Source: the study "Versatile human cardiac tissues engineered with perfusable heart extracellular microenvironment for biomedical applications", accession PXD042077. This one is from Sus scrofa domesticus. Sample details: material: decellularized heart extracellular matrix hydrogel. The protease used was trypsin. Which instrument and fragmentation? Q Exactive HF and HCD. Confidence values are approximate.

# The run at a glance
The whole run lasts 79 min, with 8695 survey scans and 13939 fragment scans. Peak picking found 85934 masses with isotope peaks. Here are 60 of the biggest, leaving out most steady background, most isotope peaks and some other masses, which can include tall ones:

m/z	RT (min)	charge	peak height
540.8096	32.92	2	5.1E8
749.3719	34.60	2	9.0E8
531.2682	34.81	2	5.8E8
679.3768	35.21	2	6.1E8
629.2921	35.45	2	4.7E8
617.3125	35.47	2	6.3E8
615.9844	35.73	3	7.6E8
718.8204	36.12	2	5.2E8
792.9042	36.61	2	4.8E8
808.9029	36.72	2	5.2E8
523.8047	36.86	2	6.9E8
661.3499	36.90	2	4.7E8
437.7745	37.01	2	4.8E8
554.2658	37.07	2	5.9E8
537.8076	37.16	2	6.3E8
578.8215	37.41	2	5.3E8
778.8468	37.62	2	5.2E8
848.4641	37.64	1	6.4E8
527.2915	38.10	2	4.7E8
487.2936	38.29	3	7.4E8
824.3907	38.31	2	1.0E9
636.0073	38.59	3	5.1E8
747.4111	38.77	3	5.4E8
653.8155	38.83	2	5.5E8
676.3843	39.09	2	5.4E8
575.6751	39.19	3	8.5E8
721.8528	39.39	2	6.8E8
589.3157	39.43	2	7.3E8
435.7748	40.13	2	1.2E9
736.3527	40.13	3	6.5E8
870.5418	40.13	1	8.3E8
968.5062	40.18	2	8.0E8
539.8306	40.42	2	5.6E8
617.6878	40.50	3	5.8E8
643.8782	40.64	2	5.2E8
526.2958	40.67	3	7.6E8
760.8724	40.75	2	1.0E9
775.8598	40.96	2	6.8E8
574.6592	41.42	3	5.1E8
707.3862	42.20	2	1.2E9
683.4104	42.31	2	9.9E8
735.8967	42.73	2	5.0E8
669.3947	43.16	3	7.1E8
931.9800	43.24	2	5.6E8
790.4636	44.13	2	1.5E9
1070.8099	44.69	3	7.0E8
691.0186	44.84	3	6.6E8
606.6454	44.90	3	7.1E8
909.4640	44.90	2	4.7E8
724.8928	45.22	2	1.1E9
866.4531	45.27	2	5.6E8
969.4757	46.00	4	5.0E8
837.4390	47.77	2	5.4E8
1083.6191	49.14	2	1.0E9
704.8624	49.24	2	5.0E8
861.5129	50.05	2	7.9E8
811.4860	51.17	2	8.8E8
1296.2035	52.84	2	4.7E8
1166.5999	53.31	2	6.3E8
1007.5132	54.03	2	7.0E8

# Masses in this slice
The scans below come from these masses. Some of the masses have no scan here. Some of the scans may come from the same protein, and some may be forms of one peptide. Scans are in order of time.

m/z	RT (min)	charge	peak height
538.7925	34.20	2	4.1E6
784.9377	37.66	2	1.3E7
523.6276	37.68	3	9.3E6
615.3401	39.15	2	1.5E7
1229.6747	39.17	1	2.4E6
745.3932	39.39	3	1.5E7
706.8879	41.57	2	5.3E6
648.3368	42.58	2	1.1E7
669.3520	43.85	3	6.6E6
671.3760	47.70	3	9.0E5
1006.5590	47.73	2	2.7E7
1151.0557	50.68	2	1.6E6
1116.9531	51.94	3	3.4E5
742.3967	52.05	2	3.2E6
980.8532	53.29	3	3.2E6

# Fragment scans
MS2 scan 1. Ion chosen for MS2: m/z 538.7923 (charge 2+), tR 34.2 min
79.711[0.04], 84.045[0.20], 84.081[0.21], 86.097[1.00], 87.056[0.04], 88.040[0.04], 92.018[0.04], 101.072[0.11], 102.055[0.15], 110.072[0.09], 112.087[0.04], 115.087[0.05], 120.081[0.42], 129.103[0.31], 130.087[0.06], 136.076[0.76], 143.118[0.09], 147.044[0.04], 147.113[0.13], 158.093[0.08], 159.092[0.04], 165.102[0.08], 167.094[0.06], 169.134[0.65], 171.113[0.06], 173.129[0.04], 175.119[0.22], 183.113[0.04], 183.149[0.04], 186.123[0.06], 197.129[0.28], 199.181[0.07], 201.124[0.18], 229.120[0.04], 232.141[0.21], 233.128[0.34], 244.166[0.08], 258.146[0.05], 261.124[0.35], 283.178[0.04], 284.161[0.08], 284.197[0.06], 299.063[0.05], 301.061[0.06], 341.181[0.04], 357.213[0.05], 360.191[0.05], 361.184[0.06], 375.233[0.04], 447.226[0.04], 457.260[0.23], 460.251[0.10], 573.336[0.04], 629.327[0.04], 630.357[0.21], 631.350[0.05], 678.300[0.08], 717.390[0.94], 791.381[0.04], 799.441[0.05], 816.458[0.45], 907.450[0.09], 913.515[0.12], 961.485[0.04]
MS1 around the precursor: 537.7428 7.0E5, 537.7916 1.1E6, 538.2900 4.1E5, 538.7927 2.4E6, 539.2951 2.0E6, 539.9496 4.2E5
Putative IDs:
- YPVSGLVEGR, 99%
Assignments:
Imm-E-H2O: 84.045
Imm-L/I: 86.097
Imm-E: 102.055
Imm-R-NH3: 112.087
Imm-Y: 136.076
int(GL-CO): 143.118
y1-NH3: 158.093
int(PV-CO): 169.134
int(GL): 171.113
y1: 175.119
int(PV): 197.129
int(VE-CO): 201.124
int(VE): 229.120
y2: 232.141
a2: 233.128
int(SGL): 258.146
b2: 261.124
int(PVS): 284.161
int(PVSG): 341.181
int(VSGL): 357.213
b3: 360.191
y3: 361.184
b4: 447.226
y9 2+: 457.260
y4: 460.251
y5: 573.336
y6: 630.357
y7: 717.390
y8: 816.458
y9: 913.515

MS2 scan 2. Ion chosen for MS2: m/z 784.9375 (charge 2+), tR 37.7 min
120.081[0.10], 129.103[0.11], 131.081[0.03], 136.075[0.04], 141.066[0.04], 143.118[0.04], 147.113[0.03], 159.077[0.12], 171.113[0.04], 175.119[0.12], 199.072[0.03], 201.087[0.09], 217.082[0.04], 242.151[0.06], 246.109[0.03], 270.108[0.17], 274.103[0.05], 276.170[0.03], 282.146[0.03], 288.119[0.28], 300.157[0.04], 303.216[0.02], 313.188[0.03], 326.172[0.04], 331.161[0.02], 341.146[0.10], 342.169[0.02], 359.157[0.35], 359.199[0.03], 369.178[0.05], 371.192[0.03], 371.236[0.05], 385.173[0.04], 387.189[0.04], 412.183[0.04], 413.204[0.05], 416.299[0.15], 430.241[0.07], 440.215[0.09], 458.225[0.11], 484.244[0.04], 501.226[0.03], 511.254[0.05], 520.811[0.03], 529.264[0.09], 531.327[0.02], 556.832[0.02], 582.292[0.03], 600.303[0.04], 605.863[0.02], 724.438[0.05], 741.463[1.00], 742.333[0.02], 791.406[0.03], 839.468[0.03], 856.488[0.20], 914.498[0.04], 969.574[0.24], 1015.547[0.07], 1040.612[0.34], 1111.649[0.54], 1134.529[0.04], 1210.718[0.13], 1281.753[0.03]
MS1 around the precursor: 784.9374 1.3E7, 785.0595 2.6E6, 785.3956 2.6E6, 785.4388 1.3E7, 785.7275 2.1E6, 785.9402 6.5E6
Putative IDs:
- ASEAVAALDPLDLKR, 99%
Assignments:
a2: 131.081
b2-H2O: 141.066
int(AV-CO): 143.118
b2: 159.077
int(AV): 171.113
y1: 175.119
int(SE-H2O): 199.072
int(EA): 201.087
int(SE): 217.082
int(AVA): 242.151
b3-H2O: 270.108
int(EAV-H2O): 282.146
b3: 288.119
int(EAV): 300.157
y2: 303.216
int(AVAA): 313.188
int(LDP): 326.172
a4: 331.161
b4-H2O: 341.146
b4: 359.157
int(EAVA): 371.192
int(SEAV): 387.189
y3: 416.299
b5-H2O: 440.215
b5: 458.225
b6-H2O: 511.254
y9 2+: 520.811
b6: 529.264
y4: 531.327
b7-H2O: 582.292
b7: 600.303
y11 2+: 605.863
y6-NH3: 724.438
y6: 741.463
y7-NH3: 839.468
y7: 856.488
y8: 969.574
y9: 1040.612
y10: 1111.649
y11: 1210.718
y12: 1281.753

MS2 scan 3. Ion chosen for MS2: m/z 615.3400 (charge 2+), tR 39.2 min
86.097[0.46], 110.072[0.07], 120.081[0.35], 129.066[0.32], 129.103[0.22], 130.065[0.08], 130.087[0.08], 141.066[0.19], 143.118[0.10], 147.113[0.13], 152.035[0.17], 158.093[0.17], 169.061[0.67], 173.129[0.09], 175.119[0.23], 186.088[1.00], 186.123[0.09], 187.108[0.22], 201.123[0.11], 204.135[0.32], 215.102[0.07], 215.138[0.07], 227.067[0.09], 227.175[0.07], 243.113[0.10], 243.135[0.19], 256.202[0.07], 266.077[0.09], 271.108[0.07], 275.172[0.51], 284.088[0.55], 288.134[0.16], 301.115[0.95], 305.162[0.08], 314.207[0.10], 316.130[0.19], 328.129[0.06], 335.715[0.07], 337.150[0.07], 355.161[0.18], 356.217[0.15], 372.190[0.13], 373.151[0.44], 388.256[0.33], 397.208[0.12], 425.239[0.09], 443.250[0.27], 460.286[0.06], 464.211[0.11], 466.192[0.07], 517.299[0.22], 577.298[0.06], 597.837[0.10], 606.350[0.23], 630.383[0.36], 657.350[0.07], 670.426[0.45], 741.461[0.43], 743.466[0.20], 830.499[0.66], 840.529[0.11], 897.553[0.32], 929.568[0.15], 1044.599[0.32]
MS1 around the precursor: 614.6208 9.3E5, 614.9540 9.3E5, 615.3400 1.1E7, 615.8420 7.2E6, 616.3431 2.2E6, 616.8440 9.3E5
Putative IDs:
- GQDVSILEIAGK, 99%
Assignments:
Imm-L/I: 86.097
int(AG): 129.066
y1-H2O: 129.103
y1-NH3: 130.087
y1: 147.113
a2: 158.093
b2-NH3: 169.061
int(SI-CO): 173.129
b2: 186.088
y2-H2O: 186.123
y2-NH3: 187.108
int(SI): 201.123
y2: 204.135
int(DV): 215.102
int(LE-CO): 215.138
int(IL): 227.175
int(LE): 243.135
y3: 275.172
b3-NH3: 284.088
b3: 301.115
int(SIL): 314.207
int(ILE): 356.217
y4: 388.256
int(SILE): 443.250
y5: 517.299
y6: 630.383
y7: 743.466
y8: 830.499
y9: 929.568
y10: 1044.599

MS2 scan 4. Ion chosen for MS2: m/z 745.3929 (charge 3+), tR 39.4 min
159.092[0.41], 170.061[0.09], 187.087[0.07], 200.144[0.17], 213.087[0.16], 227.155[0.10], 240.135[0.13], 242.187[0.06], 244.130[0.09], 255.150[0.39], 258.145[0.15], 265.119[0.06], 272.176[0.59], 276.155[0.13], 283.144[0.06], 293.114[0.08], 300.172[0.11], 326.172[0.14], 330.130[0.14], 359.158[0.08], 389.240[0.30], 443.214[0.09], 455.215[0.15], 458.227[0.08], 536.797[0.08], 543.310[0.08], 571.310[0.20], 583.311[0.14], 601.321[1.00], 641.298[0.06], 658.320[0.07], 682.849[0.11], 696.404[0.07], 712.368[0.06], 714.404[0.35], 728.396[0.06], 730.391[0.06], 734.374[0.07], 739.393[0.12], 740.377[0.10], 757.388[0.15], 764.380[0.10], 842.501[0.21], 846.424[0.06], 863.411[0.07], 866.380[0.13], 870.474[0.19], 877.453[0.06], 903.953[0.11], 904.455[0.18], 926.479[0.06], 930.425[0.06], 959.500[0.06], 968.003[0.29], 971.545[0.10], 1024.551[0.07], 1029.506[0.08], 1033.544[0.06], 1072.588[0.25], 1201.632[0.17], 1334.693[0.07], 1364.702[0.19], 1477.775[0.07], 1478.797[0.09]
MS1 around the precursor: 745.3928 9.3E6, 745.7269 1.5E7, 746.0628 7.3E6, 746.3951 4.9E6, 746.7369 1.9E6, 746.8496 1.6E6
Putative IDs:
- WLKDDVLYETEKLPDLEK, 99%
Assignments:
Imm-W: 159.092
int(PD): 213.087
int(LK): 242.187
int(KD): 244.130
y2-H2O: 258.145
int(YE-CO): 265.119
a2: 272.176
y2: 276.155
int(YE): 293.114
b2: 300.172
int(LPD): 326.172
int(DDV): 330.130
int(KDD): 359.158
y3: 389.240
int(DDVL): 443.214
int(PDLE): 455.215
int(KDDV): 458.227
y9 2+: 536.797
y5-H2O: 583.311
y5: 601.321
b5-NH3: 641.298
b5: 658.320
y11 2+: 682.849
y6: 714.404
y12-H2O 2+: 730.391
y12 2+: 739.393
b6: 757.388
y7: 842.501
b7: 870.474
y15 2+: 903.953
y15 2+ iso1: 904.455
y16-NH3 2+: 959.500
y16 2+: 968.003
y8: 971.545
y17 2+: 1024.551
b8: 1033.544
y9: 1072.588
y10: 1201.632
y11: 1364.702
y12: 1477.775

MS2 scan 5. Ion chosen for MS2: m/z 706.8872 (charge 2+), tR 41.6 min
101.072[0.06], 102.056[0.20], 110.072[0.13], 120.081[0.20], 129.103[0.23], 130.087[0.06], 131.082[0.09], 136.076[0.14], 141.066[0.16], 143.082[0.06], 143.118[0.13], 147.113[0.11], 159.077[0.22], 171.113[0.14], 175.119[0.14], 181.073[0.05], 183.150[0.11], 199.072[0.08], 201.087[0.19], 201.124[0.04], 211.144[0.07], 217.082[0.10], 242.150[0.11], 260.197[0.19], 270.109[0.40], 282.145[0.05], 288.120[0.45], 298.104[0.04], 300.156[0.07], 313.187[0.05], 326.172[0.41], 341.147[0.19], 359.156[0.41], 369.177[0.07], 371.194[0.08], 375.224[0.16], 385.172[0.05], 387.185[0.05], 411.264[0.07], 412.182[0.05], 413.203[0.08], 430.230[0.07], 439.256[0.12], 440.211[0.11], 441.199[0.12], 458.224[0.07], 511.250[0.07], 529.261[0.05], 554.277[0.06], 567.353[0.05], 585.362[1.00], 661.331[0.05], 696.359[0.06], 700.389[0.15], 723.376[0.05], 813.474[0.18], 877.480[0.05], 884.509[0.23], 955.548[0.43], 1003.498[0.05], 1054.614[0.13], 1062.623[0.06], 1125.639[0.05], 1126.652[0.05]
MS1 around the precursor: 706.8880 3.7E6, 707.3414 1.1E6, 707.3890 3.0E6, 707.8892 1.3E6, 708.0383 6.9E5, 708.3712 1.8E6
Compared with scan 2, the neutral mass is about 156.10 Da lighter. Shared peaks include scan 2's b2, b3, b4, b5 and b6. Moved by the same mass: that scan's y2 to 147.113 (y1 here), y3 to 260.197 (y2 here), y4 to 375.224 (y3 here), y6 to 585.362 (y5 here), y7 to 700.389 (y6 here).
Putative IDs:
- ASEAVAALDPLDLK, 99%
Assignments:
Imm-E: 102.056
y1-H2O: 129.103
y1-NH3: 130.087
a2: 131.082
b2-H2O: 141.066
int(AA): 143.082
int(AV-CO): 143.118
y1: 147.113
b2: 159.077
int(AV): 171.113
int(PL-CO): 183.150
int(SE-H2O): 199.072
int(EA): 201.087
int(PL): 211.144
int(SE): 217.082
int(AVA): 242.150
y2: 260.197
b3-H2O: 270.109
int(EAV-H2O): 282.145
b3: 288.120
int(EAV): 300.156
int(AVAA): 313.187
int(LDP): 326.172
b4-H2O: 341.147
b4: 359.156
int(EAVA): 371.194
y3: 375.224
int(SEAV): 387.185
a5: 430.230
int(LDPL): 439.256
b5-H2O: 440.211
int(DPLD): 441.199
b5: 458.224
b6-H2O: 511.250
b6: 529.261
y5-H2O: 567.353
y5: 585.362
y6: 700.389
y7: 813.474
y8: 884.509
y9: 955.548
y10: 1054.614

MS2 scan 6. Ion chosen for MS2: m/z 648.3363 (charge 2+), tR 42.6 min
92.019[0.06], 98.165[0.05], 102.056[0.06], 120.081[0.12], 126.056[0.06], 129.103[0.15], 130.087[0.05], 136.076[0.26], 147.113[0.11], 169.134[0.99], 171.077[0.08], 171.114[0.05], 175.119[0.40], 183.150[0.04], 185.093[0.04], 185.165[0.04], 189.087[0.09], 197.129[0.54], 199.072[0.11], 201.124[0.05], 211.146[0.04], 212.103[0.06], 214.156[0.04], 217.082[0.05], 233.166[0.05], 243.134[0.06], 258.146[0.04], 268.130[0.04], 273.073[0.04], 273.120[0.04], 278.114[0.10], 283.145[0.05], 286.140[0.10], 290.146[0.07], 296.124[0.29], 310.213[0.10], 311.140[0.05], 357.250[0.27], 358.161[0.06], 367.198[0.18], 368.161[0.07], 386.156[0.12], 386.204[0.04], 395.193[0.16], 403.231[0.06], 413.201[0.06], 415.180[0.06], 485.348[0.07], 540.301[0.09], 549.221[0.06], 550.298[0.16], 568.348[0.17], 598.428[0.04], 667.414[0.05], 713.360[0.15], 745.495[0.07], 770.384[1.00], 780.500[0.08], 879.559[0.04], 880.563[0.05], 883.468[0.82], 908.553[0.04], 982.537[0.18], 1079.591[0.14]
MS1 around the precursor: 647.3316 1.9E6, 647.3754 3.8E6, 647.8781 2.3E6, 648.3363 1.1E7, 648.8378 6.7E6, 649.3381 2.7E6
Putative IDs:
- ESPVLGYFIDR, 99%
Assignments:
a1: 102.056
Imm-F: 120.081
Imm-Y: 136.076
int(PV-CO): 169.134
int(LG): 171.114
y1: 175.119
int(SP): 185.093
a2: 189.087
int(PV): 197.129
b2-H2O: 199.072
b2: 217.082
y2-NH3: 273.120
int(YF-CO): 283.145
a3: 286.140
y2: 290.146
b3-H2O: 296.124
int(PVL): 310.213
int(YF): 311.140
int(GYF): 368.161
y3-NH3: 386.204
b4-H2O: 395.193
y3: 403.231
b4: 413.201
y9 2+: 540.301
y4: 550.298
y5: 713.360
y6: 770.384
y7: 883.468
y8: 982.537
y9: 1079.591
Probably co-isolated: DGLEVIVPNPIK, 2+, precursor 647.38. Ions: y1 147.113, y3 357.250, b4 415.180, y5 568.348, y6 667.414, y7 780.500

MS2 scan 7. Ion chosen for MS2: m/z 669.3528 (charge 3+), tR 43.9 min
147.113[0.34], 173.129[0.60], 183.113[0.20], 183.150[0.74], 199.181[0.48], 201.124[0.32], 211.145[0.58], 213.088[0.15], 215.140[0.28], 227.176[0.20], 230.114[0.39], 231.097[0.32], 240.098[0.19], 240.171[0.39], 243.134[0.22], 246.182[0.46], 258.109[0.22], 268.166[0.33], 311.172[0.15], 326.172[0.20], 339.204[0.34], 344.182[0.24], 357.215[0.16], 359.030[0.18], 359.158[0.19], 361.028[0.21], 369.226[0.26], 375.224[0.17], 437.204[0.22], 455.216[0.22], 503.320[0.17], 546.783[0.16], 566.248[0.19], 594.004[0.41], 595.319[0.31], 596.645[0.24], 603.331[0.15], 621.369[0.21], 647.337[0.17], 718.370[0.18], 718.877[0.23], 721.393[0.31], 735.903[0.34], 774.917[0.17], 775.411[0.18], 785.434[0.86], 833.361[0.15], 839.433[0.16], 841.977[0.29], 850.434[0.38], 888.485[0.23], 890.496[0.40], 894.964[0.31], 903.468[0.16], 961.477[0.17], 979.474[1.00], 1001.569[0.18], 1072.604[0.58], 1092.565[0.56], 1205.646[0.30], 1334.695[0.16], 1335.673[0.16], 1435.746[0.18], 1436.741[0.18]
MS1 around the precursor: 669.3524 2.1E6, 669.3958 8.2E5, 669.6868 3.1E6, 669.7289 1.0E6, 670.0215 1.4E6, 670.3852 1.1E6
Putative IDs:
- VTQELTELIEESMKEVK, 99%
Assignments:
y1: 147.113
a2: 173.129
b2-H2O: 183.113
b2: 201.124
y2: 246.182
b3-H2O: 311.172
int(ELT-H2O): 326.172
int(ELT): 344.182
y3-H2O: 357.215
int(TQE): 359.158
y3: 375.224
y4: 503.320
y9 2+: 546.783
y10 2+: 603.331
y12 2+: 718.370
y12 2+ iso1: 718.877
y6: 721.393
y13 2+: 774.917
y14 2+: 839.433
y7: 850.434
y15-NH3 2+: 894.964
y15 2+: 903.468
y8-H2O: 961.477
y8: 979.474
y9: 1092.565
y10: 1205.646
y11: 1334.695
y12: 1435.746
y12 iso1: 1436.741

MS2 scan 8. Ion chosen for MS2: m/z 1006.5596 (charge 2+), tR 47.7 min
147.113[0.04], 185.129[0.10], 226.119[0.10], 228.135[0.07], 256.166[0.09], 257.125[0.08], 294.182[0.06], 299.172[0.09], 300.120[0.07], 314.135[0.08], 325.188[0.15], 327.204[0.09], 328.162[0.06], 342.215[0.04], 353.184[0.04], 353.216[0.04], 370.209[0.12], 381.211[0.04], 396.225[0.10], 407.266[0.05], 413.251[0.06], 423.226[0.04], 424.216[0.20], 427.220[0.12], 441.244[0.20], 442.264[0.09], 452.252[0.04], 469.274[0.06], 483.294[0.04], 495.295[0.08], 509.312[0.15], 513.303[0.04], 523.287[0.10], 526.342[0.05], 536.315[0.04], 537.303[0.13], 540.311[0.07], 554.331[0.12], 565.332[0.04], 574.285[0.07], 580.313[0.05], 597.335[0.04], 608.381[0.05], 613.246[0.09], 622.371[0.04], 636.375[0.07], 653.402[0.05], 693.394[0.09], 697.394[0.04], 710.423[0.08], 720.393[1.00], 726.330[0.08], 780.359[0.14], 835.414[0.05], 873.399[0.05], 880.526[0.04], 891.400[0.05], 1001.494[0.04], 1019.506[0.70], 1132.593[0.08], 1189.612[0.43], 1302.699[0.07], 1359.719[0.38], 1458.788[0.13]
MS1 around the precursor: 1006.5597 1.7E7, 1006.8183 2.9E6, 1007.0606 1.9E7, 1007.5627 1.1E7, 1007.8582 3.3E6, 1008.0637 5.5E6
Putative IDs:
- IAAANLVGIGLPSDPSELFK, 99%
Assignments:
y1: 147.113
b2: 185.129
int(NL): 228.135
b3: 256.166
int(AAN): 257.125
y2: 294.182
int(ANL): 299.172
int(PSD): 300.120
int(PSE): 314.135
b4: 327.204
int(AAAN): 328.162
int(AANL): 370.209
y3: 407.266
a5: 413.251
b5-NH3: 424.216
int(PSEL): 427.220
b5: 441.244
y4: 536.315
b6-NH3: 537.303
b6: 554.331
int(PSELF): 574.285
int(PSDPSE): 613.246
b7-NH3: 636.375
b7: 653.402
b8-NH3: 693.394
b8: 710.423
y6: 720.393
b10: 880.526
y9-H2O: 1001.494
y9: 1019.506
y10: 1132.593
y11: 1189.612
y12: 1302.699
y13: 1359.719
y14: 1458.788

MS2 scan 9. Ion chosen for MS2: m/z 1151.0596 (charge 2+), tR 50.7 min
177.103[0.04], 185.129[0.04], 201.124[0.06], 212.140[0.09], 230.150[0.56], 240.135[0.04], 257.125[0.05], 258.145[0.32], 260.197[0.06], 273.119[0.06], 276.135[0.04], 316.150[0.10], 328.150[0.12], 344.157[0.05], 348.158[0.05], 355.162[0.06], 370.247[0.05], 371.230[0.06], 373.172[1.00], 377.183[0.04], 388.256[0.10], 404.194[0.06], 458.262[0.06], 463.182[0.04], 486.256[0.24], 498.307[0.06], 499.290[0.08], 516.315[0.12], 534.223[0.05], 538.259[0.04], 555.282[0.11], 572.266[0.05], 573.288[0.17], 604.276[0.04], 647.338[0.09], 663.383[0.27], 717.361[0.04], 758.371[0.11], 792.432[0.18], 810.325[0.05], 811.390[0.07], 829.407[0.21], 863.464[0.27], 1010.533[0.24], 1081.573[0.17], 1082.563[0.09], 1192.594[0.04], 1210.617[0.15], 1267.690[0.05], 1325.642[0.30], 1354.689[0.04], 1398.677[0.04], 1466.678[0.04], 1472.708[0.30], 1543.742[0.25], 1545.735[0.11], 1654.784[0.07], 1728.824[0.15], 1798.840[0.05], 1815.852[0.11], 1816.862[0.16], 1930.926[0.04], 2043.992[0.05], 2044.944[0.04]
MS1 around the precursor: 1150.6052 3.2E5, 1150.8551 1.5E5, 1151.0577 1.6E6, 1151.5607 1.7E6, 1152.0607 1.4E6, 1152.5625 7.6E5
Putative IDs:
- [Carbamidomethyl]-SLDLSGQAFDEAFAEFQQLK, 70%
Assignments:
int(LS): 201.124
a2: 230.150
b2-H2O: 240.135
int(QQ): 257.125
b2: 258.145
y2: 260.197
int(SGQ): 273.119
int(FQ): 276.135
int(DLS): 316.150
int(SGQA): 344.157
int(EAF): 348.158
b3-H2O: 355.162
y3-H2O: 370.247
y3-NH3: 371.230
b3: 373.172
y3: 388.256
int(FQQ): 404.194
a4: 458.262
int(AFDE): 463.182
b4: 486.256
y4-H2O: 498.307
y4-NH3: 499.290
y4: 516.315
b5-H2O: 555.282
b5: 573.288
y5: 663.383
b7: 758.371
y6: 792.432
b8-H2O: 811.390
b8: 829.407
y7: 863.464
y8: 1010.533
y9: 1081.573
y10-H2O: 1192.594
y10: 1210.617
y11: 1325.642
y12: 1472.708
y13: 1543.742
y14-NH3: 1654.784
y15: 1728.824
y16-NH3: 1798.840
y16: 1815.852
y16 iso1: 1816.862

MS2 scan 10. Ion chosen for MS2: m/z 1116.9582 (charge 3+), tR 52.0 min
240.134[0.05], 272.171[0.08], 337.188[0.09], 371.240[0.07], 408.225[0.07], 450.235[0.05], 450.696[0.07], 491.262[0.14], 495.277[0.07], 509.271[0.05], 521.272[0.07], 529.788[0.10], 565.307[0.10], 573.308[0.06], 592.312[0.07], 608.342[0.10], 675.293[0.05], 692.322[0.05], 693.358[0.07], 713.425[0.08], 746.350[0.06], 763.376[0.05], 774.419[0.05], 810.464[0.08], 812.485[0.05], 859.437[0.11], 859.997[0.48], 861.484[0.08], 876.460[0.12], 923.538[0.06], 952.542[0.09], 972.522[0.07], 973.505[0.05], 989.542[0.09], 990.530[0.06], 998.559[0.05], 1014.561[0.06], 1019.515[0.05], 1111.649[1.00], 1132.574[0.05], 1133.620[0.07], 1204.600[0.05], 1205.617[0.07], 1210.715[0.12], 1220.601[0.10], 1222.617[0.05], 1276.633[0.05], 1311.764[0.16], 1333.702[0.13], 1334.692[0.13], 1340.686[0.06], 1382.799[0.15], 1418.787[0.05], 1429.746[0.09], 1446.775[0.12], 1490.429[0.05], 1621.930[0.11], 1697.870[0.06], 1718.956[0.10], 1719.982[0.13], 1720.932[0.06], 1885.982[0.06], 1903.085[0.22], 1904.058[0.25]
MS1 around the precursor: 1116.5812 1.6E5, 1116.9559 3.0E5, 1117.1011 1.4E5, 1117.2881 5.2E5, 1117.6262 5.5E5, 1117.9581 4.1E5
Putative IDs: unidentified

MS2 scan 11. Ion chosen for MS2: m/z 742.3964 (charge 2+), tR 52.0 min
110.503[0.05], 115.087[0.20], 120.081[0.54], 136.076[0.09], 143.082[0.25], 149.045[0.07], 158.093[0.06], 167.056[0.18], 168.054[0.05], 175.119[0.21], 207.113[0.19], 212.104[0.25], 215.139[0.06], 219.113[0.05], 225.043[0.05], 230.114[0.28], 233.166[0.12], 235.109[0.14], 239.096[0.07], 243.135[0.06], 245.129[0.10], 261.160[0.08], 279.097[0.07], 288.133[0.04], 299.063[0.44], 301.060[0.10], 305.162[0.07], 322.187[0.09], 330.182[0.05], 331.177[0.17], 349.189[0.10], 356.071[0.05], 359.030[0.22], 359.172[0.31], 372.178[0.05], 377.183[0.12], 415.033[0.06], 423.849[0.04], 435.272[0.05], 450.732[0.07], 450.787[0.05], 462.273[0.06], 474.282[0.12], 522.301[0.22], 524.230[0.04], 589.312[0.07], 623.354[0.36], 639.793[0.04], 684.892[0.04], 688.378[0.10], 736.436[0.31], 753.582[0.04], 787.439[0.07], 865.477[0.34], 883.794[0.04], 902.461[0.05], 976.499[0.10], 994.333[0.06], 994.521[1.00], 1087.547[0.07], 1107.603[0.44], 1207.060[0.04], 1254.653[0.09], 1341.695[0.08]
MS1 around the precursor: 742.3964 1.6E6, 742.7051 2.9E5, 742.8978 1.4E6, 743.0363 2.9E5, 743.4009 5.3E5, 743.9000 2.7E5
Putative IDs:
- AASFIEELTSIFR, 99%
Assignments:
a2: 115.087
Imm-F: 120.081
b2: 143.082
y1-NH3: 158.093
y1: 175.119
int(SF-CO): 207.113
b3-H2O: 212.104
int(LT): 215.139
b3: 230.114
int(FI-CO): 233.166
int(SF): 235.109
int(IE): 243.135
int(FI): 261.160
y2-NH3: 305.162
y2: 322.187
a4: 349.189
b4-H2O: 359.172
int(IEE): 372.178
b4: 377.183
y3: 435.272
y4: 522.301
y5: 623.354
y6: 736.436
y7: 865.477
y8-H2O: 976.499
y8: 994.521
y9: 1107.603
y11: 1341.695

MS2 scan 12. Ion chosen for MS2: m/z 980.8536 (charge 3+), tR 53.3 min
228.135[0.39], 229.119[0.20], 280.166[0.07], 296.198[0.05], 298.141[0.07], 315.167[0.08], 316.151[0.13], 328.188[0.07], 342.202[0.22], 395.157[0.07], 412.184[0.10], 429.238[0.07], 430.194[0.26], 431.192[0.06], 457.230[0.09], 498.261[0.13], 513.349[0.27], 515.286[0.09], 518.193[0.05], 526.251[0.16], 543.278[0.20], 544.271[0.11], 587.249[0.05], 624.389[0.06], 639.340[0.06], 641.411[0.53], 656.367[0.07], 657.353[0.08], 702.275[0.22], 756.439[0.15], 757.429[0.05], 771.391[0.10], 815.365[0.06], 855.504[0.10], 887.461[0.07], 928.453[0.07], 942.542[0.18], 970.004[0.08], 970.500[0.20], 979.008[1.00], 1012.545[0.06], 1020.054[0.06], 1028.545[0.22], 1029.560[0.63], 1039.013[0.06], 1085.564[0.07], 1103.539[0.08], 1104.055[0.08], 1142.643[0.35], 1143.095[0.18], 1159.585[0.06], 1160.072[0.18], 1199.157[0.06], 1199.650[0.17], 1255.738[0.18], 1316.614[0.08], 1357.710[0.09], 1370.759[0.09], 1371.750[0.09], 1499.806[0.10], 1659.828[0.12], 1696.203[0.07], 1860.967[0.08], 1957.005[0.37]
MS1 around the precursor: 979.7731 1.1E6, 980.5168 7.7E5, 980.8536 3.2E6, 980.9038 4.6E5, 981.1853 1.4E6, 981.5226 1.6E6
Putative IDs: unassigned

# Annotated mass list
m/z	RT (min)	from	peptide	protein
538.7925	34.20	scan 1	YPVSGLVEGR	MYOM2
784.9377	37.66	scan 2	ASEAVAALDPLDLKR	MYOM2
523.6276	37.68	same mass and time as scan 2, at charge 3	ASEAVAALDPLDLKR	MYOM2
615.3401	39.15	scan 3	GQDVSILEIAGK	MYOM2
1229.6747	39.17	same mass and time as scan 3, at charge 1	GQDVSILEIAGK	MYOM2
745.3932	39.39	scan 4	WLKDDVLYETEKLPDLEK	MYOM2
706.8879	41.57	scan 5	ASEAVAALDPLDLK	MYOM2
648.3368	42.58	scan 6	ESPVLGYFIDR	MYOM2
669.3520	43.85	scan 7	VTQELTELIEESMKEVK	APOE
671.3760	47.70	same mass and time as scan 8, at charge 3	IAAANLVGIGLPSDPSELFK	MYOM2
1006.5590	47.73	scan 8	IAAANLVGIGLPSDPSELFK	MYOM2
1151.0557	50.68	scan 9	[Carbamidomethyl]-SLDLSGQAFDEAFAEFQQLK (uncertain)	MYOM2, if the peptide is right
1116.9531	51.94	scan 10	not assigned	-
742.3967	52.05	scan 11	AASFIEELTSIFR	Palladin (A0A8D1TUU9)
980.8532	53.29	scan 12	not assigned	-

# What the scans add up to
- Scans 1, 2, 3, 4, 5, 6 and 8: 7 peptides of Myomesin 2 (MYOM2, A0A8D1E6J6). These scans cover residues 433-443, 464-473, 493-507, 807-826, 1185-1202 and 1229-1240 of its 1484 residues. Scan 9 may belong here too.